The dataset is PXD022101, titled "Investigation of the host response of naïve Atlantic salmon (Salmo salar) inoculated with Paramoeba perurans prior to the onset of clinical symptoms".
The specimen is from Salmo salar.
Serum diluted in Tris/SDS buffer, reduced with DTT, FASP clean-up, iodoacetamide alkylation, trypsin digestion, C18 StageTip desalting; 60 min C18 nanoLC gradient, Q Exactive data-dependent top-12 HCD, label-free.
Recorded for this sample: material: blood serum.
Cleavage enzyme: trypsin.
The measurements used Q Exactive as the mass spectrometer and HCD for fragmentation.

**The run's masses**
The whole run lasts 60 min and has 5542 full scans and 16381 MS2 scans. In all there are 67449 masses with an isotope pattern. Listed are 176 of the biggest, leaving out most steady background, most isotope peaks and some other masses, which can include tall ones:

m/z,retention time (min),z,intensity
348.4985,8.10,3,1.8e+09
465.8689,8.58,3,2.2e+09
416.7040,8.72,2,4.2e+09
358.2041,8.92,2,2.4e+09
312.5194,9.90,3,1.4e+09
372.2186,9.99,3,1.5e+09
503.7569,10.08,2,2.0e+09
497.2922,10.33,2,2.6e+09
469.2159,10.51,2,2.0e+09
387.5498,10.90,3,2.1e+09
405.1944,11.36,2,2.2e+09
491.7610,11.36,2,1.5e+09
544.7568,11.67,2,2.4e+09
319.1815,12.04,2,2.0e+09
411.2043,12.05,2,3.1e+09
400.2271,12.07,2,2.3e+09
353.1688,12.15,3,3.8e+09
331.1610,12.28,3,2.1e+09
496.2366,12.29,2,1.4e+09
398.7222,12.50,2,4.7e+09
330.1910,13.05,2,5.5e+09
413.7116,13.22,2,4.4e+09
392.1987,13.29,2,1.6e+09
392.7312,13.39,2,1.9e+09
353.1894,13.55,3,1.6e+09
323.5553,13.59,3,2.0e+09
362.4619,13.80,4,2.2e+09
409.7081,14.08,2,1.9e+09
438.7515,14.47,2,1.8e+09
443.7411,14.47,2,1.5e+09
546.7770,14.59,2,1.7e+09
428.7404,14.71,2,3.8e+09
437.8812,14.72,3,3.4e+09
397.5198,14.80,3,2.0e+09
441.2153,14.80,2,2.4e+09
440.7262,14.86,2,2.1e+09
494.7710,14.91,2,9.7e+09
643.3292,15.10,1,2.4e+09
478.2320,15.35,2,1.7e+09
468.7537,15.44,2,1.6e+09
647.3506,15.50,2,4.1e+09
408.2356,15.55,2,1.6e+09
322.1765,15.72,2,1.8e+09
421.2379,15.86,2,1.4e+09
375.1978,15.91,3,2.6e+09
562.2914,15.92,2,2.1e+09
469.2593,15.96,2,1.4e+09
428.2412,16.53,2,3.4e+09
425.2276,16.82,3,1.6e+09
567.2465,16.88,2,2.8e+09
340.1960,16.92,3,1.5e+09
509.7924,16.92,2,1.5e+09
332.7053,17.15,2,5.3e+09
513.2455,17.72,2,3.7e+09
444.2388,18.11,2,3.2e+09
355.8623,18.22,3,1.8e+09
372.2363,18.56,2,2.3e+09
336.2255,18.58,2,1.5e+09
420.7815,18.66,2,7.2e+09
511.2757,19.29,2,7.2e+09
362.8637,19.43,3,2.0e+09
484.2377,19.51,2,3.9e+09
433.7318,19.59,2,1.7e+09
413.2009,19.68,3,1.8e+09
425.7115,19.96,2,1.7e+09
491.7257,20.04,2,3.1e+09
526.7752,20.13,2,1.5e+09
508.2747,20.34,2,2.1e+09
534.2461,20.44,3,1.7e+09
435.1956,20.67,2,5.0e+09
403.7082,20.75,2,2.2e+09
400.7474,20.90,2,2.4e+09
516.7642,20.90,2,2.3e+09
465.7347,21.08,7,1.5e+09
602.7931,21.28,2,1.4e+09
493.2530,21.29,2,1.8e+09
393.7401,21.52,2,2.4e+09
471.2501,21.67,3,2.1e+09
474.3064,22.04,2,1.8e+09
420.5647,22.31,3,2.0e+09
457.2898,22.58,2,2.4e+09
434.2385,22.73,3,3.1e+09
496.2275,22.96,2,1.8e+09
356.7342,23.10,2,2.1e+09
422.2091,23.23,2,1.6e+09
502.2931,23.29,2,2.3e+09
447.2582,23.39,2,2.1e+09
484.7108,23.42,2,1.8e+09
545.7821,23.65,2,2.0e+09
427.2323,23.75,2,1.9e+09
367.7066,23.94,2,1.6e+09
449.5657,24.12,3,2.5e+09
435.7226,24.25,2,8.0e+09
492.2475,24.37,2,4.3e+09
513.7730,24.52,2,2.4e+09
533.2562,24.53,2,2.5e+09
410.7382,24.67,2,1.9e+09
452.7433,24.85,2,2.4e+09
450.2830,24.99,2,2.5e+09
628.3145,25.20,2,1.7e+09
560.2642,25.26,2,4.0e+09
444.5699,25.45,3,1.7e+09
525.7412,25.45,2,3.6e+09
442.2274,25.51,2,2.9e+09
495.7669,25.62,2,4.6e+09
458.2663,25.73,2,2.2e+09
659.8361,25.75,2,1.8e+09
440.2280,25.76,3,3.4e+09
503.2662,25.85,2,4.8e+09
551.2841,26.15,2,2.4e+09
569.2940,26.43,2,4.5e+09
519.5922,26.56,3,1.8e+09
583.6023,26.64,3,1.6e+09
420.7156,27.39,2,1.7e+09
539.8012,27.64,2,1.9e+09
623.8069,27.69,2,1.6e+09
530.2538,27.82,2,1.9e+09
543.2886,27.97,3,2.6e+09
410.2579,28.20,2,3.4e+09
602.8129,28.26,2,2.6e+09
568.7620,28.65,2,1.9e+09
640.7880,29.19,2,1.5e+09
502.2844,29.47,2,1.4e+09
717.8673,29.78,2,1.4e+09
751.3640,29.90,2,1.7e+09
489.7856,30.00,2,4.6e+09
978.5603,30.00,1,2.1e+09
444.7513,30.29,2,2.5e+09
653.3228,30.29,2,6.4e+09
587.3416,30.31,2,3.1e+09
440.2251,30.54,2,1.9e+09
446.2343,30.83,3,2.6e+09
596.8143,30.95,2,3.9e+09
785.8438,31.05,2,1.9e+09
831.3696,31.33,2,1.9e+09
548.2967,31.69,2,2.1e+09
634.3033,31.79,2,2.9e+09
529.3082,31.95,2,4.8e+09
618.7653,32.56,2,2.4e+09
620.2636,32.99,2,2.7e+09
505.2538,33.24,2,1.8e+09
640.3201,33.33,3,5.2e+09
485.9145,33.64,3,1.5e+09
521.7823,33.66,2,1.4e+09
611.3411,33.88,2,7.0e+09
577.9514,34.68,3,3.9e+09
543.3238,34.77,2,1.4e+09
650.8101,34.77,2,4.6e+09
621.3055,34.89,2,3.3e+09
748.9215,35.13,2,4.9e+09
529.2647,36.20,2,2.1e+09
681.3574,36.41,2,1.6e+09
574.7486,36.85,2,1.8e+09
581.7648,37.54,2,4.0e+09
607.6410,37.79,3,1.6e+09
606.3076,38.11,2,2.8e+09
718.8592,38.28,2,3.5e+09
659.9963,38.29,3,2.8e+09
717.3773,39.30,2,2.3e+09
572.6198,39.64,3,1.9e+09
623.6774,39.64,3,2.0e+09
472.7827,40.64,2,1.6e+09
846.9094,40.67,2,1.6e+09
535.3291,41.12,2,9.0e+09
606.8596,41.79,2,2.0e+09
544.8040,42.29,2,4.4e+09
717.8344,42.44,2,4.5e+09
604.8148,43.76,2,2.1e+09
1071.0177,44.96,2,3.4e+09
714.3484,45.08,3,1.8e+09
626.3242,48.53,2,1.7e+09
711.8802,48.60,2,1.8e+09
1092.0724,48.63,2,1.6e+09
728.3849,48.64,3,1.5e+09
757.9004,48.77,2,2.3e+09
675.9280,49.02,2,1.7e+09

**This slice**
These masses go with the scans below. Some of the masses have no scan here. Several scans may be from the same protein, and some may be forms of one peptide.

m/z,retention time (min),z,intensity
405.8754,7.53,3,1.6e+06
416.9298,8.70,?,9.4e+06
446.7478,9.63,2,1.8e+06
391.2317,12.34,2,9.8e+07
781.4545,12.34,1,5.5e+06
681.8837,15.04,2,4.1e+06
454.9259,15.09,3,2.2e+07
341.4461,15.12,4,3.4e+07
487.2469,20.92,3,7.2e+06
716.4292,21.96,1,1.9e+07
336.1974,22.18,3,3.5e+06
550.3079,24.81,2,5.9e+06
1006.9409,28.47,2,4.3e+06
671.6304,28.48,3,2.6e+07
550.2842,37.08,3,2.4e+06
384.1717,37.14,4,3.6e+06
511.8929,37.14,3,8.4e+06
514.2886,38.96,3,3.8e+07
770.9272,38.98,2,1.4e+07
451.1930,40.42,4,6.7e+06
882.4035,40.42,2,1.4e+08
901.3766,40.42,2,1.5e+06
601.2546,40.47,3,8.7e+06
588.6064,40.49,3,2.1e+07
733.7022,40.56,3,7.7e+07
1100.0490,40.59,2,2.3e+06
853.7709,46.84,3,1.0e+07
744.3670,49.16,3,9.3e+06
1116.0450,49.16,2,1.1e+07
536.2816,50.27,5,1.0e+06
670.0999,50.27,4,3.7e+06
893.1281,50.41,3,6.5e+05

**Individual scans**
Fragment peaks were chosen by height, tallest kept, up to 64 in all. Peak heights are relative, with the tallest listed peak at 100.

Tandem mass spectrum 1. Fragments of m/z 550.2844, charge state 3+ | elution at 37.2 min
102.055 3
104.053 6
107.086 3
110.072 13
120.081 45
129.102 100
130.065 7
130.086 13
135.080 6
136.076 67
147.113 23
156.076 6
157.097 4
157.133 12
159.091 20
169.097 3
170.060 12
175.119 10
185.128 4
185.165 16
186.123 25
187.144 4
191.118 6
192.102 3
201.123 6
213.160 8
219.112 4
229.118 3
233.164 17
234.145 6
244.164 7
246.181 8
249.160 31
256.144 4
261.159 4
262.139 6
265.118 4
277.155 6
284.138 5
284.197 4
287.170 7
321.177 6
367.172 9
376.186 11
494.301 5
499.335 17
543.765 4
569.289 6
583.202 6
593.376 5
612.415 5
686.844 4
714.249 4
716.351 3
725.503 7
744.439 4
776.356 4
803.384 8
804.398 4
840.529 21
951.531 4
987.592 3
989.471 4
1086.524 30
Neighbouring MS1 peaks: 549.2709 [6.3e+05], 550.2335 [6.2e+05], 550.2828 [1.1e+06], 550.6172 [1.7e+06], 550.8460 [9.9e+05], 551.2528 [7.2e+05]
Interpretation: IYTGKPWSFTFSSK [almost certain]
From: Galectin-3-binding protein A (LOC106613533, A0A1S3T456)
Ions assigned:
| m/z | ion |
|---|---|
| 129.102 | y1-H2O |
| 136.076 | immonium Y |
| 120.081 | immonium F |
| 249.160 | a2 |
| 1086.524 | y9 |
| 147.113 | y1 |
| 159.091 | immonium W |
| 130.086 | y1-NH3 |
| 803.384 | y7 |
| 287.170 | int. TGK |
| 321.177 | y3 |
| 569.289 | y5 |
| 234.145 | y2 |
| 277.155 | b2 |
| 543.765 | y9++ |
| 686.844 | y12++ |
| 989.471 | y8 |
| 716.351 | y6 |

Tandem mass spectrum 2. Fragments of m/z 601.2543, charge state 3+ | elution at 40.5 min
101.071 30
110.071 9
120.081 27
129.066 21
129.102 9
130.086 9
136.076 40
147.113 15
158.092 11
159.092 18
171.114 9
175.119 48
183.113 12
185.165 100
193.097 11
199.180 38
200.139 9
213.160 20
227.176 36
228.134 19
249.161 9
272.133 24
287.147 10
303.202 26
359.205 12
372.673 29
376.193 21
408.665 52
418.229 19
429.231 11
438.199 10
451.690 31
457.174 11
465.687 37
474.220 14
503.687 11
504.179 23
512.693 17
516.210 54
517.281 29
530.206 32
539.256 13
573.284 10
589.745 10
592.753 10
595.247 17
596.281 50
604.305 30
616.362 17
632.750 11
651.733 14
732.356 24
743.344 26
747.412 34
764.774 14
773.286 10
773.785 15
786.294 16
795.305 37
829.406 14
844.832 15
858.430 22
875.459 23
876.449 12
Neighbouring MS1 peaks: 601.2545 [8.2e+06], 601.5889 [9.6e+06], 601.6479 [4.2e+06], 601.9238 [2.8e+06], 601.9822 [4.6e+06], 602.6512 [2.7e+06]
Interpretation: LVTWYDNEFGYSNR plus a calcium ion in place of two protons (+37.947 Da), site not determined [highly likely]
From: Glyceraldehyde-3-phosphate dehydrogenase (B5DGR2)
Ions assigned:
| m/z | ion |
|---|---|
| 185.165 | a2 |
| 596.281 | y5 |
| 175.119 | y1 |
| 136.076 | immonium Y |
| 795.305 | y12++ |
| 120.081 | immonium F |
| 743.344 | y6 |
| 272.133 | y2-NH3 |
| 376.193 | y3 |
| 213.160 | b2 |
| 159.092 | immonium W |
| 595.247 | precursor-H2O+++ |
| 786.294 | y12-H2O++ |
| 844.832 | y13++ |
| 651.733 | y10++ |
| 539.256 | y4 |
| 158.092 | y1-NH3 |

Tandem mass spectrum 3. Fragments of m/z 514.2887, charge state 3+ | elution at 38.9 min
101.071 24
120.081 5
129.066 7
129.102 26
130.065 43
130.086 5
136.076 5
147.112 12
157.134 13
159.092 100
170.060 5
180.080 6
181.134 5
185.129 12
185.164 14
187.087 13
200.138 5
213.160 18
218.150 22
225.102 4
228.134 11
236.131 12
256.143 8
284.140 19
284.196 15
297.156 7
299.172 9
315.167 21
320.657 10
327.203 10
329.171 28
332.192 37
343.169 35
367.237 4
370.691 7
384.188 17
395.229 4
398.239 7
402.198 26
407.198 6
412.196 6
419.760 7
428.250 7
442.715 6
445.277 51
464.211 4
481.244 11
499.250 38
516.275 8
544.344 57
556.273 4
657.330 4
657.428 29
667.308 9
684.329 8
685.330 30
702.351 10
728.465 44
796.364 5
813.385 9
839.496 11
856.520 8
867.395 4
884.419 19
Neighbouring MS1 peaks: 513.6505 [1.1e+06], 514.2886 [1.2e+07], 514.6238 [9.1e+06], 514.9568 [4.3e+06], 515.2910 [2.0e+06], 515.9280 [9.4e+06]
Interpretation: KGESPWQALVLNAK [almost certain]
From: Vitamin K-dependent protein C (proc, A0A1S3LUK3)
Ions assigned:
| m/z | ion |
|---|---|
| 159.092 | immonium W |
| 544.344 | y5 |
| 445.277 | y4 |
| 728.465 | y7 |
| 499.250 | b5 |
| 332.192 | y3 |
| 343.169 | b6++ |
| 685.330 | b6 |
| 657.428 | y6 |
| 402.198 | b4 |
| 129.102 | y1-H2O |
| 101.071 | immonium Q |
| 218.150 | y2 |
| 315.167 | b3 |
| 884.419 | b8 |
| 284.140 | int. PW |
| 213.160 | int. LV |
| 384.188 | b4-H2O |
| 284.196 | int. ALV |
| 185.164 | int. LV-CO |
| 157.134 | int. AL-CO |
| 147.112 | y1 |
| 185.129 | int. AL |
| 481.244 | b5-H2O |
| 228.134 | int. LN |
| 839.496 | y8-NH3 |
| 327.203 | int. VLN |
| 813.385 | b7 |
| 299.172 | int. LNA |
| 256.143 | int. PW-CO |
| 856.520 | y8 |
| 398.239 | int. VLNA |
| 428.250 | y4-NH3 |
| 297.156 | b3-H2O |
| 412.196 | int. PWQ |
| 407.198 | b7++ |
| 442.715 | b8++ |
| 130.086 | y1-NH3 |
| 200.138 | y2-H2O |
| 796.364 | b7-NH3 |
| 657.330 | a6 |
| 867.395 | b8-NH3 |

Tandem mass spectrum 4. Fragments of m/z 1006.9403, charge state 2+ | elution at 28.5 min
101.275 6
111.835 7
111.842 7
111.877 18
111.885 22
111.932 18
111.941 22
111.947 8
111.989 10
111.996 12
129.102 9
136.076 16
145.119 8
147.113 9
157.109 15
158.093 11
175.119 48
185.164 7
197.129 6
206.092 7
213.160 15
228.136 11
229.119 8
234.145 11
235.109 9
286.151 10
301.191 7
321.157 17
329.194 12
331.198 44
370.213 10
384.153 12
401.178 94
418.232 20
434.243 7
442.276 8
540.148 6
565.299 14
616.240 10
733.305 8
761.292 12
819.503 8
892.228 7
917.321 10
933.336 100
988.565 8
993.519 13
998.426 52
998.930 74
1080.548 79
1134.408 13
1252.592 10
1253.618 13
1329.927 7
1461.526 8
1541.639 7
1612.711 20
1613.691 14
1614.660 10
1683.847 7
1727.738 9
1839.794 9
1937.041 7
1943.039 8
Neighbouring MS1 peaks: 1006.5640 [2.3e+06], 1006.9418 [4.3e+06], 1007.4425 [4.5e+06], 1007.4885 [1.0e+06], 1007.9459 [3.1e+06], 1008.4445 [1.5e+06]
Interpretation: REDAC(cam)EGDSGGPMVTLYR [highly likely]
From: Vitamin K-dependent protein C (proc, A0A1S3LUK3)
Ions assigned:
| m/z | ion |
|---|---|
| 933.336 | b8 |
| 401.178 | b3 |
| 1080.548 | y10 |
| 998.930 | precursor-NH3++ isotope |
| 998.426 | precursor-NH3++ |
| 175.119 | y1 |
| 1612.711 | y15 |
| 321.157 | y2-NH3 |
| 136.076 | immonium Y |
| 157.109 | y1-H2O |
| 993.519 | y9 |
| 1134.408 | b11 |
| 384.153 | b3-NH3 |
| 761.292 | b6 |
| 158.093 | y1-NH3 |
| 1252.592 | y12 |
| 286.151 | b2 |
| 616.240 | b12++ |
| 1727.738 | y16 |
| 434.243 | y3-NH3 |

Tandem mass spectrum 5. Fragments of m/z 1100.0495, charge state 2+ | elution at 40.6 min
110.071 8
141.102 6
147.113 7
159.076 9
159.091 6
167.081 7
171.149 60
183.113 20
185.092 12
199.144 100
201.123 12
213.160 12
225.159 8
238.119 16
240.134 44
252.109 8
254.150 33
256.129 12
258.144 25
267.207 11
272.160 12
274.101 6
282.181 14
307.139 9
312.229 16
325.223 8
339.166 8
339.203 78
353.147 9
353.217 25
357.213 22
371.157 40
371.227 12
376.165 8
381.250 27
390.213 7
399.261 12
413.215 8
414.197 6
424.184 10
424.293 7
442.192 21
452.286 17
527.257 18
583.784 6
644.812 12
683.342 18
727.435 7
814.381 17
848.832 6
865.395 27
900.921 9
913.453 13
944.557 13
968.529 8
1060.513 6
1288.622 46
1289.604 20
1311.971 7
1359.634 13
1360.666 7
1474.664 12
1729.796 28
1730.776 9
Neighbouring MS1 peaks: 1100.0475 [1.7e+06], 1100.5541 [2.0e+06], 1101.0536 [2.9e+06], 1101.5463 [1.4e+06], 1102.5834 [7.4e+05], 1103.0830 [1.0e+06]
Interpretation: VVISAPSADAPMFVMGVNHEK [almost certain]
From: Glyceraldehyde-3-phosphate dehydrogenase (B5DGR2)
Ions assigned:
| m/z | ion |
|---|---|
| 199.144 | b2 |
| 171.149 | a2 |
| 1288.622 | y11 |
| 371.157 | int. PSAD |
| 254.150 | int. ISA-H2O |
| 1729.796 | y16 |
| 381.250 | b4-H2O |
| 865.395 | y16++ |
| 258.144 | y2-H2O |
| 442.192 | int. PSADA |
| 183.113 | int. IS-H2O |
| 683.342 | y6 |
| 527.257 | y4 |
| 452.286 | b5-H2O |
| 814.381 | y7 |
| 312.229 | b3 |
| 238.119 | int. SAP-H2O |
| 1359.634 | y12 |
| 913.453 | y8 |
| 644.812 | y11++ |
| 185.092 | int. PS |
| 256.129 | int. SAP |
| 213.160 | int. VI |
| 201.123 | int. IS |
| 371.227 | int. VISA |
| 1474.664 | y13 |
| 272.160 | int. ISA |
| 399.261 | b4 |
| 900.921 | y17++ |
| 159.076 | int. SA |
| 252.109 | int. NH |
| 110.071 | immonium H |
| 376.165 | int. PMF |
| 413.215 | y3 |
| 167.081 | int. PS-H2O |
| 147.113 | y1 |
| 1060.513 | y9 |
| 274.101 | int. SAD |

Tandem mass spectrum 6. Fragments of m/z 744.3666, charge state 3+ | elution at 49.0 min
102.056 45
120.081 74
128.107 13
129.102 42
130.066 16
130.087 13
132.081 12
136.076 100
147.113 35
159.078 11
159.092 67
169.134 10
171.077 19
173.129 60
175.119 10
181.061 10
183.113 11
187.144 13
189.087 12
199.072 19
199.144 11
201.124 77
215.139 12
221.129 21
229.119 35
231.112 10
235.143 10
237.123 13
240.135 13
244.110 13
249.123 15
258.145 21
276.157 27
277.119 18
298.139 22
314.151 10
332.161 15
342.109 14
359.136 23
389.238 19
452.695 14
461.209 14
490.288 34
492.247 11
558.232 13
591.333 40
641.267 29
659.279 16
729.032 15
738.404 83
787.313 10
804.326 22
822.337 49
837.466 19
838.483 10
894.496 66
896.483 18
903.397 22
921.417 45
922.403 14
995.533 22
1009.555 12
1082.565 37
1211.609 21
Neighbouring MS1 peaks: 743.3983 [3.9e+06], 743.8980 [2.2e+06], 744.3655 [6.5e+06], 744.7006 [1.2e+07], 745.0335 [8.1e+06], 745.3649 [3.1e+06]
Interpretation: WGDAGATYVVESTGVFTTIEK [almost certain]
From: Glyceraldehyde-3-phosphate dehydrogenase (B5DGR2)
Ions assigned:
| m/z | ion |
|---|---|
| 136.076 | immonium Y |
| 738.404 | y6 |
| 201.124 | int. VE-CO |
| 120.081 | immonium F |
| 159.092 | immonium W |
| 894.496 | y8 |
| 822.337 | b8 |
| 921.417 | b9 |
| 102.056 | immonium E |
| 129.102 | y1-H2O |
| 591.333 | y5 |
| 1082.565 | y10 |
| 229.119 | int. VE |
| 147.113 | y1 |
| 490.288 | y4 |
| 641.267 | b7-H2O |
| 276.157 | y2 |
| 359.136 | b3 |
| 903.397 | b9-H2O |
| 804.326 | b8-H2O |
| 995.533 | y9 |
| 1211.609 | y11 |
| 221.129 | int. FT-CO |
| 258.145 | y2-H2O |
| 837.466 | y7 |
| 389.238 | y3 |
| 171.077 | int. ST-H2O |
| 130.066 | y2-NH3++ |
| 659.279 | b7 |
| 249.123 | int. FT |
| 187.144 | int. TI-CO |
| 130.087 | y1-NH3 |
| 244.110 | b2 |
| 558.232 | b6 |
| 189.087 | int. ST |
| 215.139 | int. TI |
| 199.144 | int. VV |
| 159.078 | int. TG |
| 231.112 | int. FT-H2O |

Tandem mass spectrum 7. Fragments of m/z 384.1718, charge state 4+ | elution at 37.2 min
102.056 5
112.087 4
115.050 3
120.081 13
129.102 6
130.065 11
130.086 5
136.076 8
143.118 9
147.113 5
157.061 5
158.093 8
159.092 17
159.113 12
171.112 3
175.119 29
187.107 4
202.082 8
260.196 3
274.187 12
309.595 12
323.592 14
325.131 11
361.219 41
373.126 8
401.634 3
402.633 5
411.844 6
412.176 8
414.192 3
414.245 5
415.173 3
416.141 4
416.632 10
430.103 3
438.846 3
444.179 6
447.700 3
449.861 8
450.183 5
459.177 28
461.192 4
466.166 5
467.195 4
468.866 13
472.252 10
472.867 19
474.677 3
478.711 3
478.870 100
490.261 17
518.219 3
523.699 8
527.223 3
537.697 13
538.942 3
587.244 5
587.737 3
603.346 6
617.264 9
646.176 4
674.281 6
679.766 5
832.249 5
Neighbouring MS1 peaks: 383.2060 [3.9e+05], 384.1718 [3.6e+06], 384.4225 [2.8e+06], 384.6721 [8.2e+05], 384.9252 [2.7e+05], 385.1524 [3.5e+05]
Interpretation: VSNYNEWIESVR and a calcium ion in place of two protons (+37.947 Da), position not fixed by the fragments [highly likely]
From: Vitamin K-dependent protein C (proc, A0A1S3LUK3)
Ions assigned:
| m/z | ion |
|---|---|
| 361.219 | y3 |
| 175.119 | y1 |
| 490.261 | y4 |
| 159.092 | immonium W |
| 274.187 | y2 |
| 159.113 | a2 |
| 472.252 | y4-H2O |
| 617.264 | y9++ |
| 158.093 | y1-NH3 |
| 136.076 | immonium Y |
| 674.281 | y10++ |
| 603.346 | y5 |
| 102.056 | immonium E |
| 112.087 | immonium R-NH3 |
| 187.107 | b2 |
| 527.223 | y8-NH3++ |
| 478.711 | y7++ |

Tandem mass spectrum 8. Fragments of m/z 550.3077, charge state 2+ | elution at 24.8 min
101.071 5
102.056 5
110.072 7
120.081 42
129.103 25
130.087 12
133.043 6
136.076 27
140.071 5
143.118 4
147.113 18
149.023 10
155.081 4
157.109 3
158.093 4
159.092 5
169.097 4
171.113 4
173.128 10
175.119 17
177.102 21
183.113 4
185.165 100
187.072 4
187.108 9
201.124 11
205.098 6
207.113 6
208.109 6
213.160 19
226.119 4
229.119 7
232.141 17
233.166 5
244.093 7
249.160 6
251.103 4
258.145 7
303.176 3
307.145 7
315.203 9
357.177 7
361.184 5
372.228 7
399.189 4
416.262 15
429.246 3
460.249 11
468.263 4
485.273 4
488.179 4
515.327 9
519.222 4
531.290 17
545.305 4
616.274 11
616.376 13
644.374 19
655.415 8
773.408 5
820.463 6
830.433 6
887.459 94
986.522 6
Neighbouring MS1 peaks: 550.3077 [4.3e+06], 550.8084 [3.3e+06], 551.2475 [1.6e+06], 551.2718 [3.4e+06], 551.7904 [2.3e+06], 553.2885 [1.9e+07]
Interpretation: LVGGELAVEGR [almost certain]
From: Galectin-3-binding protein A (LOC106613533, A0A1S3T456)
Ions assigned:
| m/z | ion |
|---|---|
| 185.165 | a2 |
| 887.459 | y9 |
| 213.160 | b2 |
| 644.374 | y6 |
| 232.141 | y2 |
| 531.290 | y5 |
| 175.119 | y1 |
| 201.124 | int. VE-CO |
| 460.249 | y4 |
| 244.093 | int. GGE |
| 357.177 | int. GGEL |
| 229.119 | int. VE |
| 986.522 | y10 |
| 830.433 | y8 |
| 361.184 | y3 |
| 773.408 | y7 |
| 102.056 | immonium E |
| 143.118 | int. AV-CO |
| 171.113 | int. AV |
| 158.093 | y1-NH3 |
| 187.072 | int. GE |
| 157.109 | y1-H2O |

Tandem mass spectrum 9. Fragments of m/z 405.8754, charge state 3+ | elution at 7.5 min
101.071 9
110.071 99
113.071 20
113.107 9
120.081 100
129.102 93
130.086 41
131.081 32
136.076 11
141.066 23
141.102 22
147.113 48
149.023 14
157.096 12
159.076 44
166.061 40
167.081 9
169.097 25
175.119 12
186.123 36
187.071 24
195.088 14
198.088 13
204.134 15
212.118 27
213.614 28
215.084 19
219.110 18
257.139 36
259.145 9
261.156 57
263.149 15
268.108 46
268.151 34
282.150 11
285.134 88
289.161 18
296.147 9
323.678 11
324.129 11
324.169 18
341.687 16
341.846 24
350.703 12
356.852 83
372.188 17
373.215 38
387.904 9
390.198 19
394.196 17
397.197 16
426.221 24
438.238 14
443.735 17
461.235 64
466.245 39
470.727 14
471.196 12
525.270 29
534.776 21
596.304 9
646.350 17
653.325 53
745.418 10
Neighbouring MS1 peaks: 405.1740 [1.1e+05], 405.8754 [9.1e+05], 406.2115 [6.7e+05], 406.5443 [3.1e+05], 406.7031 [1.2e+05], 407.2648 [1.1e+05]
Interpretation: FHGEVK(cam)AEGGK [highly likely]
From: Glyceraldehyde-3-phosphate dehydrogenase (B5DGR2)
Ions assigned:
| m/z | ion |
|---|---|
| 120.081 | immonium F |
| 110.071 | immonium H |
| 129.102 | y1-H2O |
| 285.134 | b2 |
| 356.852 | y10+++ |
| 461.235 | y5 |
| 261.156 | y3 |
| 147.113 | y1 |
| 159.076 | int. GE-CO |
| 130.086 | y1-NH3 |
| 466.245 | y9++ |
| 373.215 | y7++ |
| 186.123 | y2-H2O |
| 257.139 | a2 |
| 131.081 | y3++ |
| 187.071 | int. GE |
| 534.776 | y10++ |
| 390.198 | y4 |
| 372.188 | y4-H2O |
| 646.350 | y6 |
| 204.134 | y2 |
| 195.088 | int. HG |
| 471.196 | b4 |
| 323.678 | y6++ |
| 324.129 | int. HGE |
| 745.418 | y7 |

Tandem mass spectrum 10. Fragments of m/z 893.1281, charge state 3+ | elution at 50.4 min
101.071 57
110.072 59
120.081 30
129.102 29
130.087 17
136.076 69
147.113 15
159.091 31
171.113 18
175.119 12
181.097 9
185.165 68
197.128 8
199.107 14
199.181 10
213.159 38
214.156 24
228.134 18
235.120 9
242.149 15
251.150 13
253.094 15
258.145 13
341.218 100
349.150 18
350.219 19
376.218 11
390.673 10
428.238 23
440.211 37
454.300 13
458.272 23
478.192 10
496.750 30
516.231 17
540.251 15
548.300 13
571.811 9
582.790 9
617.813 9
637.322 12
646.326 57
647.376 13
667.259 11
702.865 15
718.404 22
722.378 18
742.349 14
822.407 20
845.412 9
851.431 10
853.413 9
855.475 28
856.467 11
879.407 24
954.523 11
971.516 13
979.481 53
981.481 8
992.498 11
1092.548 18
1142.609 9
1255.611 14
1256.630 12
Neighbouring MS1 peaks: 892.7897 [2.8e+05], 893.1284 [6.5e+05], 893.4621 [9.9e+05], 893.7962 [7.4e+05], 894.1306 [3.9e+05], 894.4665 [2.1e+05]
Interpretation: VIHDNYHIIEGLMSTVHAVTATQK [almost certain]
From: Glyceraldehyde-3-phosphate dehydrogenase (B5DGR2)
Ions assigned:
| m/z | ion |
|---|---|
| 136.076 | immonium Y |
| 185.165 | a2 |
| 110.072 | immonium H |
| 101.071 | immonium Q |
| 646.326 | b11++ |
| 213.159 | b2 |
| 440.211 | b7++ |
| 496.750 | b8++ |
| 129.102 | y1-H2O |
| 855.475 | y8 |
| 879.407 | b7 |
| 428.238 | y8++ |
| 718.404 | y7 |
| 822.407 | y22+++ |
| 350.219 | b3 |
| 722.378 | y14++ |
| 171.113 | int. GL |
| 130.087 | y1-NH3 |
| 253.094 | int. HD |
| 147.113 | y1 |
| 702.865 | b12++ |
| 742.349 | b6 |
| 548.300 | y5 |
| 647.376 | y6 |
| 251.150 | int. IH |
| 258.145 | y2-NH3 |
| 1256.630 | y12-NH3 |
| 637.322 | y12++ |
| 992.498 | b8 |
| 376.218 | y3 |
| 954.523 | y9 |
| 1142.609 | y11 |
| 617.813 | b10++ |
| 571.811 | y11++ |
| 853.413 | b15-H2O++ |

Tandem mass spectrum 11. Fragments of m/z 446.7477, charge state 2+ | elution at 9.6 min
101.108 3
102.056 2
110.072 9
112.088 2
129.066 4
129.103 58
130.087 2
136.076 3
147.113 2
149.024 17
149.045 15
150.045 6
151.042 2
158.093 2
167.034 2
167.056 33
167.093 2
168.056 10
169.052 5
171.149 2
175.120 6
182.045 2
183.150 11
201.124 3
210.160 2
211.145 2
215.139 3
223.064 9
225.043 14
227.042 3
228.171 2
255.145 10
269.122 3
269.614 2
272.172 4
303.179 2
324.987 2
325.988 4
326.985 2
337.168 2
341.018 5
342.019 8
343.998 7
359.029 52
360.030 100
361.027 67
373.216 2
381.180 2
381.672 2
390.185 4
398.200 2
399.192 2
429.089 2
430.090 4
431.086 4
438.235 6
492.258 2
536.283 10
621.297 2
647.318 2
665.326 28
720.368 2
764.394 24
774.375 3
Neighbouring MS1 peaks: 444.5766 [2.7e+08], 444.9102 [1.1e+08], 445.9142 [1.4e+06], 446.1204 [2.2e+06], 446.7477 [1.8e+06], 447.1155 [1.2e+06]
Interpretation: KVEYTPR [almost certain]
From: Galectin-3-binding protein A (LOC106613533, A0A1S3T456)
Ions assigned:
| m/z | ion |
|---|---|
| 665.326 | y5 |
| 764.394 | y6 |
| 536.283 | y4 |
| 255.145 | y2-NH3 |
| 175.120 | y1 |
| 438.235 | precursor-NH3++ |
| 272.172 | y2 |
| 136.076 | immonium Y |
| 101.108 | a1 |
| 228.171 | b2 |
| 210.160 | b2-H2O |
| 102.056 | immonium E |
| 211.145 | b2-NH3 |
| 112.088 | immonium R-NH3 |
| 373.216 | y3 |
| 647.318 | y5-H2O |
| 158.093 | y1-NH3 |

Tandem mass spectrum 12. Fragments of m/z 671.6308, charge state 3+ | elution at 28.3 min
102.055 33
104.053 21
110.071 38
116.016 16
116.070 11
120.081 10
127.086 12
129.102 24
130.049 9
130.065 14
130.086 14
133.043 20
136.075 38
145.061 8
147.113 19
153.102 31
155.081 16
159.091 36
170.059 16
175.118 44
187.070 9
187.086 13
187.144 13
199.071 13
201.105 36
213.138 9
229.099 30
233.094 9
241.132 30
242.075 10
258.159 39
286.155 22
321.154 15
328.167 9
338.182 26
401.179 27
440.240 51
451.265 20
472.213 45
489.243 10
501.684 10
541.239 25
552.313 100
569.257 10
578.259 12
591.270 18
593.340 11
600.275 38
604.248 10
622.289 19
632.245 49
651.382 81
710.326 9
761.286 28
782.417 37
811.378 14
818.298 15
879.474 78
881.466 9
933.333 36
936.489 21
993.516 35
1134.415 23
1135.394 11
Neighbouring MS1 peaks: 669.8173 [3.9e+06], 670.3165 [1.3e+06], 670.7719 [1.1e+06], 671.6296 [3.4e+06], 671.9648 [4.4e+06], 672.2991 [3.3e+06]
Same neutral mass as scan 4, at another charge and at about the same time. Shared peaks include scan 4's b2, b3, b6, b8, b11, y1 and y9.
Interpretation: REDAC(cam)EGDSGGPMVTLYR [almost certain]
From: Vitamin K-dependent protein C (proc, A0A1S3LUK3)
Ions assigned:
| m/z | ion |
|---|---|
| 552.313 | y4 |
| 651.382 | y5 |
| 879.474 | y7 |
| 440.240 | y7++ |
| 632.245 | b5 |
| 472.213 | b4 |
| 175.118 | y1 |
| 258.159 | a2 |
| 136.075 | immonium Y |
| 782.417 | y6 |
| 201.105 | int. PM-CO |
| 933.333 | b8 |
| 993.516 | y9 |
| 102.055 | immonium E |
| 229.099 | int. PM |
| 761.286 | b6 |
| 401.179 | b3 |
| 338.182 | y2 |
| 1134.415 | b11 |
| 286.155 | b2 |
| 104.053 | immonium M |
| 936.489 | y8 |
| 451.265 | y3 |
| 133.043 | immonium C(cam) |
| 155.081 | int. GP |
| 321.154 | y2-NH3 |
| 818.298 | b7 |
| 127.086 | int. GP-CO |
| 501.684 | b9-H2O++ |
| 604.248 | a5 |
| 328.167 | int. PMV |
| 187.070 | int. DA |
| 145.061 | int. SG |

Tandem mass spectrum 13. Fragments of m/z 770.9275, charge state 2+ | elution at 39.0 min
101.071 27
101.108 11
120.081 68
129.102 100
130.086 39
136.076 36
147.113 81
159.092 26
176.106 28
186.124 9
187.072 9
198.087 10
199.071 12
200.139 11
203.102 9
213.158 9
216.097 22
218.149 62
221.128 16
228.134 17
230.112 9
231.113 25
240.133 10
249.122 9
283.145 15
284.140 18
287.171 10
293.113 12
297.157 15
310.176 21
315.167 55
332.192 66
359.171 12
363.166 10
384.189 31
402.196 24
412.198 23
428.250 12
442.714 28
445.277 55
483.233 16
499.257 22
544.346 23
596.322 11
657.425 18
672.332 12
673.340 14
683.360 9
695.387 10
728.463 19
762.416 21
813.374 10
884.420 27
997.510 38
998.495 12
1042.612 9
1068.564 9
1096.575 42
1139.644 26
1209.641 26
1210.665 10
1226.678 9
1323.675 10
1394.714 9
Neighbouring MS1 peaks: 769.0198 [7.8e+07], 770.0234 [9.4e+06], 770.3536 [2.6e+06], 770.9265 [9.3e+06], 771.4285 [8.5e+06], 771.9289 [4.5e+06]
Same neutral mass as scan 3, in a different charge state and at about the same time. Shared peaks include scan 3's b8++, y1, y2, y3, y4, y5, y6 and y7.
Interpretation: KGESPWQALVLNAK [almost certain]
From: Vitamin K-dependent protein C (proc, A0A1S3LUK3)
Ions assigned:
| m/z | ion |
|---|---|
| 129.102 | y1-H2O |
| 147.113 | y1 |
| 332.192 | y3 |
| 218.149 | y2 |
| 445.277 | y4 |
| 315.167 | b3 |
| 1096.575 | b10 |
| 130.086 | y1-NH3 |
| 997.510 | b9 |
| 384.189 | b4-H2O |
| 442.714 | b8++ |
| 884.420 | b8 |
| 101.071 | immonium Q |
| 1209.641 | b11 |
| 1139.644 | y10 |
| 159.092 | immonium W |
| 402.196 | b4 |
| 544.346 | y5 |
| 412.198 | int. PWQ |
| 499.257 | b5 |
| 762.416 | precursor-NH3++ |
| 728.463 | y7 |
| 284.140 | int. PW |
| 657.425 | y6 |
| 228.134 | int. LN |
| 483.233 | int. PWQA |
| 297.157 | b3-H2O |
| 428.250 | y4-NH3 |
| 596.322 | b11-H2O++ |
| 101.108 | a1 |
| 200.139 | y2-H2O |
| 287.171 | a3 |
| 813.374 | b7 |
| 695.387 | int. PWQALV |
| 1226.678 | y11 |
| 1042.612 | y9 |
| 187.072 | int. GE |
| 186.124 | b2 |
| 213.158 | int. LV |

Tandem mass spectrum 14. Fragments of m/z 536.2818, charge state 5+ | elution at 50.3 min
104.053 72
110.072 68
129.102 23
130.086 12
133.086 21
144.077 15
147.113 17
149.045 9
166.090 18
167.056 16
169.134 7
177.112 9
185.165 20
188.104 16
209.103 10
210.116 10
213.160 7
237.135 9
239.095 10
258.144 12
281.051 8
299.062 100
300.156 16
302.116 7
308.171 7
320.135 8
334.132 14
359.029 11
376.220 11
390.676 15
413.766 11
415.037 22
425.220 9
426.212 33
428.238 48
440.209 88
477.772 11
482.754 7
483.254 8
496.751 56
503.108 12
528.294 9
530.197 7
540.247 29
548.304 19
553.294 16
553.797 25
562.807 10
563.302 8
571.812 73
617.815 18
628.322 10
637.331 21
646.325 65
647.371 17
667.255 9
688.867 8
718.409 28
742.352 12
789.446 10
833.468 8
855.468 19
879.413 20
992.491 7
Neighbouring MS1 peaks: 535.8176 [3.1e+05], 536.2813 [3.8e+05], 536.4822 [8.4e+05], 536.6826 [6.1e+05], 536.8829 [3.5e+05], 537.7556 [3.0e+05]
The same neutral mass as scan 10, at another charge and at about the same time. The peaks in common include scan 10's y3, y5, y6, y7, y8, y8++, y11++ and y12++.
Interpretation: VIHDNYHIIEGLMSTVHAVTATQK [almost certain]
From: Glyceraldehyde-3-phosphate dehydrogenase (B5DGR2)
Ions assigned:
| m/z | ion |
|---|---|
| 440.209 | b7++ |
| 571.812 | y11++ |
| 104.053 | immonium M |
| 110.072 | immonium H |
| 646.325 | b11++ |
| 496.751 | b8++ |
| 428.238 | y8++ |
| 718.409 | y7 |
| 129.102 | y1-H2O |
| 637.331 | y12++ |
| 185.165 | a2 |
| 879.413 | b7 |
| 548.304 | y5 |
| 855.468 | y8 |
| 617.815 | b10++ |
| 647.371 | y6 |
| 147.113 | y1 |
| 553.294 | b9++ |
| 300.156 | int. IEG |
| 258.144 | y2-NH3 |
| 742.352 | b6 |
| 130.086 | y1-NH3 |
| 376.220 | y3 |
| 477.772 | y9++ |
| 209.103 | int. HA |
| 628.322 | y12-H2O++ |
| 562.807 | y11-H2O++ |
| 425.220 | y12+++ |
| 528.294 | y10++ |
| 237.135 | int. VH |
| 563.302 | y11-NH3++ |
| 992.491 | b8 |
| 213.160 | b2 |
| 530.197 | int. HDNY |
| 308.171 | int. VHA |

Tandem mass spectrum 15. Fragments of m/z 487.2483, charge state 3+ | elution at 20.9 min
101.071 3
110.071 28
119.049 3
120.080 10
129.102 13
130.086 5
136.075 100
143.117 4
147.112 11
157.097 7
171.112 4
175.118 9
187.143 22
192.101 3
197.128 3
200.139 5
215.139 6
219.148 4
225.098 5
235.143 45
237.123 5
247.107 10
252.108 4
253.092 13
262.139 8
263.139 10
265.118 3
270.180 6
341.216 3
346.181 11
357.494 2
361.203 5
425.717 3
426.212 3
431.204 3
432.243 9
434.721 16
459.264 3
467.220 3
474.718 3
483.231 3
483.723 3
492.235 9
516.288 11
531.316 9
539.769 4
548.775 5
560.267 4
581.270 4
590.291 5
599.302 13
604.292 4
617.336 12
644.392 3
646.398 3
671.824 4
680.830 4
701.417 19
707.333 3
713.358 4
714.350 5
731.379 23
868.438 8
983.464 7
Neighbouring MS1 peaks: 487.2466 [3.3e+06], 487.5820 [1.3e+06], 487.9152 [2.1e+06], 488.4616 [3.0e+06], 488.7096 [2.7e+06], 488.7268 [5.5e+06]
Interpretation: VYTLDHNTGLGNR [almost certain]
From: Galectin-3-binding protein A (LOC106613533, A0A1S3T456)
Ions assigned:
| m/z | ion |
|---|---|
| 136.075 | immonium Y |
| 235.143 | a2 |
| 110.071 | immonium H |
| 731.379 | y7 |
| 187.143 | int. TL-CO |
| 434.721 | y8++ |
| 599.302 | y11++ |
| 253.092 | int. DH |
| 617.336 | y6 |
| 346.181 | y3 |
| 516.288 | y5 |
| 247.107 | int. YT-H2O |
| 263.139 | b2 |
| 175.118 | y1 |
| 492.235 | y9++ |
| 868.438 | y8 |
| 983.464 | y9 |
| 215.139 | int. TL |
| 590.291 | y11-H2O++ |
| 225.098 | int. DH-CO |
| 237.123 | int. YT-CO |
| 548.775 | y10++ |
| 714.350 | y7-NH3 |
| 252.108 | int. HN |
| 671.824 | y12-H2O++ |
| 539.769 | y10-H2O++ |
| 680.830 | y12++ |
| 143.117 | int. GL-CO |
| 713.358 | y7-H2O |
| 171.112 | int. GL |
| 197.128 | int. TL-H2O |
| 483.231 | y9-H2O++ |
| 426.212 | y8-NH3++ |
| 483.723 | y9-NH3++ |
| 425.717 | y8-H2O++ |
| 265.118 | int. YT |
| 459.264 | y4 |

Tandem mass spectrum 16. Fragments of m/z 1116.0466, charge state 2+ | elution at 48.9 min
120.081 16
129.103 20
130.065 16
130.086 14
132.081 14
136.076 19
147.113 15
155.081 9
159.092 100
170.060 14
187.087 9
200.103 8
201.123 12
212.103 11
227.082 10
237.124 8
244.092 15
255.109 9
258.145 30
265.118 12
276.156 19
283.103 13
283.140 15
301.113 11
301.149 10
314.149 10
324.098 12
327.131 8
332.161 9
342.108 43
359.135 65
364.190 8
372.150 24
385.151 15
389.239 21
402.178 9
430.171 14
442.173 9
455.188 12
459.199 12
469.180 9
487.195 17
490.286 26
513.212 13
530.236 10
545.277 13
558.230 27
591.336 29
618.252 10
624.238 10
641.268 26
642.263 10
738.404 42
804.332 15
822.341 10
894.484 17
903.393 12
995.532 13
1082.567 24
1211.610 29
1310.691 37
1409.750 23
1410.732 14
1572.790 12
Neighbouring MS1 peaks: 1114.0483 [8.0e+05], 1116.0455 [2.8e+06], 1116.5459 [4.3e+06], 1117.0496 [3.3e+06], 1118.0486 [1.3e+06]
The same neutral mass as scan 6, in a different charge state and at about the same time. The peaks in common include that scan's y3, y4, y5, y6, y8, y9, y10 and y11.
Interpretation: WGDAGATYVVESTGVFTTIEK [almost certain]
From: Glyceraldehyde-3-phosphate dehydrogenase (B5DGR2)
Ions assigned:
| m/z | ion |
|---|---|
| 159.092 | immonium W |
| 359.135 | b3 |
| 738.404 | y6 |
| 1310.691 | y12 |
| 258.145 | y2-H2O |
| 591.336 | y5 |
| 1211.610 | y11 |
| 558.230 | b6 |
| 490.286 | y4 |
| 641.268 | b7-H2O |
| 1082.567 | y10 |
| 1409.750 | y13 |
| 389.239 | y3 |
| 129.103 | y1-H2O |
| 136.076 | immonium Y |
| 276.156 | y2 |
| 894.484 | y8 |
| 487.195 | b5 |
| 120.081 | immonium F |
| 804.332 | b8-H2O |
| 147.113 | y1 |
| 244.092 | int. GDA |
| 430.171 | b4 |
| 130.086 | y1-NH3 |
| 995.532 | y9 |
| 903.393 | b9-H2O |
| 1572.790 | y14 |
| 459.199 | a5 |
| 265.118 | int. TY |
| 301.113 | int. GDAG |
| 822.341 | b8 |
| 301.149 | int. AGAT |
| 530.236 | a6 |
| 469.180 | b5-H2O |
| 402.178 | a4 |
| 237.124 | int. TY-CO |
| 200.103 | int. AGA |

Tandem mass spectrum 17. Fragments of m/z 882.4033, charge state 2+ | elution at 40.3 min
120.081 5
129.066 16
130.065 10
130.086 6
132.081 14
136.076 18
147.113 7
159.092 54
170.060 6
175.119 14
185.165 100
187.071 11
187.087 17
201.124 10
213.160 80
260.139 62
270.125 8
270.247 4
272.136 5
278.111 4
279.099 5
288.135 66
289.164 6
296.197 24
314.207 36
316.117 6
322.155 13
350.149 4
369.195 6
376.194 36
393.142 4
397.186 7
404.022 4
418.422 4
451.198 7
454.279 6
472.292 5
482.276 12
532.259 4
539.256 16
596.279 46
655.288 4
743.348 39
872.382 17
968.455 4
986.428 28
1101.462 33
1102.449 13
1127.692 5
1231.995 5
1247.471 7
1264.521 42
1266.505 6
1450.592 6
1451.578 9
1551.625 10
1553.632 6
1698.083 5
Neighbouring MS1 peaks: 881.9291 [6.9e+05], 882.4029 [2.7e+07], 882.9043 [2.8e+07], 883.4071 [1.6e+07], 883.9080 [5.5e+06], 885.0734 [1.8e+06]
Relative to scan 2, the neutral mass is about 37.95 Da lighter. Shared peaks include that scan's b2, y1, y3, y4, y5 and y6.
Interpretation: LVTWYDNEFGYSNR [almost certain]
From: Glyceraldehyde-3-phosphate dehydrogenase (B5DGR2)
Ions assigned:
| m/z | ion |
|---|---|
| 185.165 | a2 |
| 213.160 | b2 |
| 288.135 | int. TW |
| 260.139 | int. TW-CO |
| 159.092 | immonium W |
| 596.279 | y5 |
| 1264.521 | y10 |
| 743.348 | y6 |
| 314.207 | b3 |
| 376.194 | y3 |
| 1101.462 | y9 |
| 986.428 | y8 |
| 296.197 | b3-H2O |
| 136.076 | immonium Y |
| 872.382 | y7 |
| 539.256 | y4 |
| 175.119 | y1 |
| 322.155 | int. WY-CO |
| 482.276 | b4-H2O |
| 201.124 | int. VT |
| 270.125 | int. TW-H2O |
| 451.198 | int. TWY |
| 289.164 | y2 |
| 1450.592 | y11 |
| 272.136 | y2-NH3 |
| 120.081 | immonium F |
| 279.099 | int. YD |
| 393.142 | int. YDN |
| 350.149 | int. WY |

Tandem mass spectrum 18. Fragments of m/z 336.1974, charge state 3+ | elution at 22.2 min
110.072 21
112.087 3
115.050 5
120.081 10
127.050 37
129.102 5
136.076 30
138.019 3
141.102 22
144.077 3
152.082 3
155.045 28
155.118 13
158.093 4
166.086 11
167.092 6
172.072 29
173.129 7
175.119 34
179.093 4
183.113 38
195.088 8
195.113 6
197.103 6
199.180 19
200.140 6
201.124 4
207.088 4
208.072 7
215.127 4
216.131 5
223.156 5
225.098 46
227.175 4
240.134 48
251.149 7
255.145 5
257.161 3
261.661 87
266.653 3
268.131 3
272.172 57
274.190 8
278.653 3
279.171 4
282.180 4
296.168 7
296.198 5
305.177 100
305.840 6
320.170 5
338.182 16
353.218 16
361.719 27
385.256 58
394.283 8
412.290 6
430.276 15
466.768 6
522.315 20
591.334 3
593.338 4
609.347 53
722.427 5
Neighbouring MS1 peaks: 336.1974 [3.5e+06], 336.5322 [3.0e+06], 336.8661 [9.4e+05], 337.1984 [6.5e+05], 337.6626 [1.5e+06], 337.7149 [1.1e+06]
Interpretation: GNIISHLPR [almost certain]
From: Carboxypeptidase N subunit 2 (zgc:153913, A0A1S3QZ02)
Ions assigned:
| m/z | ion |
|---|---|
| 305.177 | y5++ |
| 261.661 | y4++ |
| 385.256 | y3 |
| 272.172 | y2 |
| 609.347 | y5 |
| 225.098 | int. SH |
| 183.113 | int. IS-H2O |
| 175.119 | y1 |
| 172.072 | b2 |
| 155.045 | b2-NH3 |
| 361.719 | y6++ |
| 110.072 | immonium H |
| 522.315 | y4 |
| 199.180 | int. II-CO |
| 338.182 | int. ISH |
| 296.168 | y5-H2O++ |
| 173.129 | int. IS-CO |
| 251.149 | int. HL |
| 197.103 | int. SH-CO |
| 466.768 | y8-NH3++ |
| 223.156 | int. HL-CO |
| 255.145 | y2-NH3 |
| 722.427 | y6 |
| 320.170 | int. ISH-H2O |
| 207.088 | int. SH-H2O |
| 158.093 | y1-NH3 |
| 227.175 | int. II |
| 201.124 | int. IS |
| 257.161 | a3 |
| 268.131 | b3-NH3 |
| 591.334 | y5-H2O |
| 112.087 | immonium R-NH3 |
| 144.077 | a2 |

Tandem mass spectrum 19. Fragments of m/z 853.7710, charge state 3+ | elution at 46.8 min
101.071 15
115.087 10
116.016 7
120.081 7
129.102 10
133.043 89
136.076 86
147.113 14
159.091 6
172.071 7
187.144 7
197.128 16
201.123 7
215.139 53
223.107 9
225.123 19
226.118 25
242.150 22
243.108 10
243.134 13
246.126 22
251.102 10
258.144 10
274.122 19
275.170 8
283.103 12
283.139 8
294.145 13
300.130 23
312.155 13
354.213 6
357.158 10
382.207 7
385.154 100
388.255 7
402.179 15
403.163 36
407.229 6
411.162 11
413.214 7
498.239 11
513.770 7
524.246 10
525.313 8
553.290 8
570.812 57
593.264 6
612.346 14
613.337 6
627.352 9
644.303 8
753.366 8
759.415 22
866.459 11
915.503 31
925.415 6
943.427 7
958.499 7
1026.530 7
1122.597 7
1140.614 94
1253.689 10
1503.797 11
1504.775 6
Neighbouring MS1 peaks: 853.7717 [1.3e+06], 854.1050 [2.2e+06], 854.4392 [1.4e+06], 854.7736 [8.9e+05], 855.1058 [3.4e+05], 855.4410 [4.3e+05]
Interpretation: ELC(cam)LQGNQISYLPQGVFSHLQK [almost certain]
From: Carboxypeptidase N subunit 2 (zgc:153913, A0A1S3QZ02)
Ions assigned:
| m/z | ion |
|---|---|
| 385.154 | b3-H2O |
| 1140.614 | y10 |
| 133.043 | immonium C(cam) |
| 136.076 | immonium Y |
| 570.812 | y10++ |
| 215.139 | a2 |
| 403.163 | b3 |
| 915.503 | y8 |
| 226.118 | int. PQ |
| 300.130 | int. QGN |
| 246.126 | int. LC(cam)-CO |
| 759.415 | y6 |
| 242.150 | int. LQ |
| 225.123 | b2-H2O |
| 274.122 | int. LC(cam) |
| 402.179 | int. C(cam)LQ |
| 101.071 | immonium Q |
| 612.346 | y5 |
| 147.113 | y1 |
| 243.134 | b2 |
| 1503.797 | y13 |
| 498.239 | b4-H2O |
| 243.108 | int. NQ |
| 258.144 | y2-NH3 |
| 251.102 | int. SY |
| 129.102 | y1-H2O |
| 1253.689 | y11 |
| 223.107 | int. SY-CO |
| 627.352 | y11++ |
| 283.139 | int. PQG |
| 644.303 | b5 |
| 525.313 | y4 |
| 275.170 | y2 |
| 413.214 | int. LQGN |
| 382.207 | int. PQGV |
| 388.255 | y3 |
| 1026.530 | y9-NH3 |
| 120.081 | immonium F |
| 513.770 | y9-NH3++ |
| 943.427 | b8 |
| 201.123 | int. IS |
| 172.071 | int. GN |
| 958.499 | y17++ |
| 1122.597 | y10-H2O |
| 925.415 | b8-H2O |

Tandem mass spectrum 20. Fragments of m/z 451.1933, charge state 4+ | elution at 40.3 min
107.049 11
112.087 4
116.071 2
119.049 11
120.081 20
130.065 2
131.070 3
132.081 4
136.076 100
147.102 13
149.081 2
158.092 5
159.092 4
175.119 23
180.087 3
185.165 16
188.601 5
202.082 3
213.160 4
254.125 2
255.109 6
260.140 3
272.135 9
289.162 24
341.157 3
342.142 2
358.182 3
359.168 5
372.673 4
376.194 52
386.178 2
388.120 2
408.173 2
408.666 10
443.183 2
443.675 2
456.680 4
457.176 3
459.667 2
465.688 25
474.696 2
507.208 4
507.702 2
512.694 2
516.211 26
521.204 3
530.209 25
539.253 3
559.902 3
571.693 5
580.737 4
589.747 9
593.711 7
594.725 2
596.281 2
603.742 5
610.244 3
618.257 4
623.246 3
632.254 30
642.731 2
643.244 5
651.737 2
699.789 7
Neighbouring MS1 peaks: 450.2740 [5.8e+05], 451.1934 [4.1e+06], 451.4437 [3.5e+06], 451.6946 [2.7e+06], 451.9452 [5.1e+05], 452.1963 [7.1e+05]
The same neutral mass as scan 2, at another charge and at about the same time. Recurring here: scan 2's b2, y1, y3, y4, y5 and y10++.
Interpretation: LVTWYDNEFGYSNR + a calcium ion in place of two protons (+37.947 Da) (site open) [highly likely]
From: Glyceraldehyde-3-phosphate dehydrogenase (B5DGR2)
Ions assigned:
| m/z | ion |
|---|---|
| 136.076 | immonium Y |
| 376.194 | y3 |
| 289.162 | y2 |
| 175.119 | y1 |
| 120.081 | immonium F |
| 185.165 | a2 |
| 272.135 | y2-NH3 |
| 359.168 | y3-NH3 |
| 158.092 | y1-NH3 |
| 188.601 | y3++ |
| 213.160 | b2 |
| 112.087 | immonium R-NH3 |
| 159.092 | immonium W |
| 358.182 | y3-H2O |
| 180.087 | y3-NH3++ |
| 539.253 | y4 |
| 202.082 | int. SN |
| 651.737 | y10++ |
| 642.731 | y10-H2O++ |
| 596.281 | y5 |

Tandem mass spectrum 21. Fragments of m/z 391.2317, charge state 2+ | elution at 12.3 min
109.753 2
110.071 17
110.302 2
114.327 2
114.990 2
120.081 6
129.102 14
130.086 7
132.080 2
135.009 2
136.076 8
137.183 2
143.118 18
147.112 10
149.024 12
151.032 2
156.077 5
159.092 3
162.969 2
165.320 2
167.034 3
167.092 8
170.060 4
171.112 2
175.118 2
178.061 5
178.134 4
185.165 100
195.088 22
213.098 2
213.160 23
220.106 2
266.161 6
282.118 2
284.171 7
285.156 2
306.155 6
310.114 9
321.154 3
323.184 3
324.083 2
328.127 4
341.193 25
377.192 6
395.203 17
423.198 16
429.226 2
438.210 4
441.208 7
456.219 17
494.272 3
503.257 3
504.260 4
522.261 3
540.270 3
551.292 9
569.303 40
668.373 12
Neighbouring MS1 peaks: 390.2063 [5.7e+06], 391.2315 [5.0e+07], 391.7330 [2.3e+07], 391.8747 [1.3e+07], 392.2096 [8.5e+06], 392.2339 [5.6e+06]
Interpretation: LVIDGHK [almost certain]
From: Glyceraldehyde-3-phosphate dehydrogenase (B5DGR2)
Ions assigned:
| m/z | ion |
|---|---|
| 185.165 | a2 |
| 569.303 | y5 |
| 341.193 | y3 |
| 213.160 | b2 |
| 195.088 | int. GH |
| 110.071 | immonium H |
| 456.219 | y4 |
| 423.198 | int. IDGH |
| 129.102 | y1-H2O |
| 668.373 | y6 |
| 147.112 | y1 |
| 551.292 | y5-H2O |
| 310.114 | int. DGH |
| 167.092 | int. GH-CO |
| 130.086 | y1-NH3 |
| 284.171 | y2 |
| 266.161 | y2-H2O |
| 438.210 | y4-H2O |
| 323.184 | y3-H2O |
| 285.156 | y5++ |

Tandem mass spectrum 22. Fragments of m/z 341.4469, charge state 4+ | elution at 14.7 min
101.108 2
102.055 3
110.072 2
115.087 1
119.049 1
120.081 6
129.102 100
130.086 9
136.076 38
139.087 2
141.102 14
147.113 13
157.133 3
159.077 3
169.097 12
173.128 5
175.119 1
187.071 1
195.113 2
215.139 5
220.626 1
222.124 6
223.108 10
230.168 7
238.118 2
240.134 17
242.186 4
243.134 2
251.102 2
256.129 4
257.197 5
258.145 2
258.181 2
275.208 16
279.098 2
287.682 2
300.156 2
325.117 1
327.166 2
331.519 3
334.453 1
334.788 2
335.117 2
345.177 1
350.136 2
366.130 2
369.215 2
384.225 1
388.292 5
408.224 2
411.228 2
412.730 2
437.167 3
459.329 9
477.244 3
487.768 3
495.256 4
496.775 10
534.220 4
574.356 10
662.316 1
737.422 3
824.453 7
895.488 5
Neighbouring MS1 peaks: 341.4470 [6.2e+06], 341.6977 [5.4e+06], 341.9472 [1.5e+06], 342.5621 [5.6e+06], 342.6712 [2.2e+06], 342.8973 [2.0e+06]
Interpretation: LEKPASYDAIKK [almost certain]
From: Glyceraldehyde-3-phosphate dehydrogenase (B5DGR2)
Ions assigned:
| m/z | ion |
|---|---|
| 129.102 | y1-H2O |
| 136.076 | immonium Y |
| 275.208 | y2 |
| 147.113 | y1 |
| 496.775 | y9++ |
| 574.356 | y5 |
| 130.086 | y1-NH3 |
| 459.329 | y4 |
| 230.168 | y4++ |
| 824.453 | y7 |
| 895.488 | y8 |
| 215.139 | a2 |
| 388.292 | y3 |
| 257.197 | y2-H2O |
| 256.129 | int. PAS |
| 534.220 | int. PASYD |
| 487.768 | y9-H2O++ |
| 437.167 | int. ASYD |
| 737.422 | y6 |
| 331.519 | y9+++ |
| 102.055 | immonium E |
| 369.215 | y6++ |
| 366.130 | int. SYD |
| 243.134 | b2 |
| 350.136 | int. YDA |
| 287.682 | y5++ |
| 300.156 | int. DAI |
| 258.181 | y2-NH3 |
| 238.118 | int. PAS-H2O |
| 101.108 | immonium K |
| 412.730 | y7++ |
| 384.225 | int. KPAS |

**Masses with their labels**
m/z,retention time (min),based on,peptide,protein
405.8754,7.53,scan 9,FHGEVK(cam)AEGGK,Glyceraldehyde-3-phosphate dehydrogenase (B5DGR2)
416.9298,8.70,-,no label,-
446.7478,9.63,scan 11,KVEYTPR,Galectin-3-binding protein A (A0A1S3T456)
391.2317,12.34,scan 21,LVIDGHK,Glyceraldehyde-3-phosphate dehydrogenase (B5DGR2)
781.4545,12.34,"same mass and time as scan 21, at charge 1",LVIDGHK,Glyceraldehyde-3-phosphate dehydrogenase (B5DGR2)
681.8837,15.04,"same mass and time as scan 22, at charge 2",LEKPASYDAIKK,Glyceraldehyde-3-phosphate dehydrogenase (B5DGR2)
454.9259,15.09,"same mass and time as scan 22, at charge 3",LEKPASYDAIKK,Glyceraldehyde-3-phosphate dehydrogenase (B5DGR2)
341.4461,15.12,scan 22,LEKPASYDAIKK,Glyceraldehyde-3-phosphate dehydrogenase (B5DGR2)
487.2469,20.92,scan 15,VYTLDHNTGLGNR,Galectin-3-binding protein A (A0A1S3T456)
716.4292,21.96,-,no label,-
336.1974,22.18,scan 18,GNIISHLPR,Carboxypeptidase N subunit 2 (A0A1S3QZ02)
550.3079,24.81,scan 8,LVGGELAVEGR,Galectin-3-binding protein A (A0A1S3T456)
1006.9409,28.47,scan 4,REDAC(cam)EGDSGGPMVTLYR,proc
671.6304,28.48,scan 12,REDAC(cam)EGDSGGPMVTLYR,proc
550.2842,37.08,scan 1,IYTGKPWSFTFSSK,Galectin-3-binding protein A (A0A1S3T456)
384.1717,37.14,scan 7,"VSNYNEWIESVR plus a calcium ion in place of two protons (+37.947 Da), site not determined",proc
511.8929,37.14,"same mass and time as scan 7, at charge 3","VSNYNEWIESVR and a calcium ion in place of two protons (+37.947 Da), position not fixed by the fragments",proc
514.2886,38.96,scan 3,KGESPWQALVLNAK,proc
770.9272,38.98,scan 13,KGESPWQALVLNAK,proc
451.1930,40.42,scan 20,"LVTWYDNEFGYSNR, carrying a calcium ion in place of two protons (+37.947 Da) at an undetermined site",Glyceraldehyde-3-phosphate dehydrogenase (B5DGR2)
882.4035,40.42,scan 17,LVTWYDNEFGYSNR,Glyceraldehyde-3-phosphate dehydrogenase (B5DGR2)
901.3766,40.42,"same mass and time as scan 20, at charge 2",LVTWYDNEFGYSNR with a calcium ion in place of two protons (+37.947 Da) (unlocalised),Glyceraldehyde-3-phosphate dehydrogenase (B5DGR2)
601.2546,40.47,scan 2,"LVTWYDNEFGYSNR, carrying a calcium ion in place of two protons (+37.947 Da) at an undetermined site",Glyceraldehyde-3-phosphate dehydrogenase (B5DGR2)
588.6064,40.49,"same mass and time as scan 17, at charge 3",LVTWYDNEFGYSNR,Glyceraldehyde-3-phosphate dehydrogenase (B5DGR2)
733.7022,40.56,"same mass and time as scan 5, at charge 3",VVISAPSADAPMFVMGVNHEK,Glyceraldehyde-3-phosphate dehydrogenase (B5DGR2)
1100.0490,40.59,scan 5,VVISAPSADAPMFVMGVNHEK,Glyceraldehyde-3-phosphate dehydrogenase (B5DGR2)
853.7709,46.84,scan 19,ELC(cam)LQGNQISYLPQGVFSHLQK,Carboxypeptidase N subunit 2 (A0A1S3QZ02)
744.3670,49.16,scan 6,WGDAGATYVVESTGVFTTIEK,Glyceraldehyde-3-phosphate dehydrogenase (B5DGR2)
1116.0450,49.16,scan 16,WGDAGATYVVESTGVFTTIEK,Glyceraldehyde-3-phosphate dehydrogenase (B5DGR2)
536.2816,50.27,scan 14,VIHDNYHIIEGLMSTVHAVTATQK,Glyceraldehyde-3-phosphate dehydrogenase (B5DGR2)
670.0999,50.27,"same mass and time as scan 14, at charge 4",VIHDNYHIIEGLMSTVHAVTATQK,Glyceraldehyde-3-phosphate dehydrogenase (B5DGR2)
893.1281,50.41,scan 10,VIHDNYHIIEGLMSTVHAVTATQK,Glyceraldehyde-3-phosphate dehydrogenase (B5DGR2)

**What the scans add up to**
- Scans 1, 8, 11 and 15: 4 peptides of Galectin-3-binding protein A (LOC106613533, A0A1S3T456). These scans cover residues 29-39, 137-149 and 411-431 of its 584 residues.
- Scans 2, 5, 6, 9, 10, 14, 16, 17, 20, 21 and 22: 7 peptides of Glyceraldehyde-3-phosphate dehydrogenase (B5DGR2). These scans cover residues 55-72, 86-106, 118-138, 162-185, 248-259 and 309-322 of its 334 residues.
- Scans 3, 4, 7, 12 and 13: 3 peptides of Vitamin K-dependent protein C (proc, A0A1S3LUK3). These scans cover residues 202-215, 372-389 and 416-427 of its 429 residues.
- Scans 18 and 19: 2 peptides of Carboxypeptidase N subunit 2 (zgc:153913, A0A1S3QZ02). These scans cover residues 160-168 and 226-247 of its 532 residues.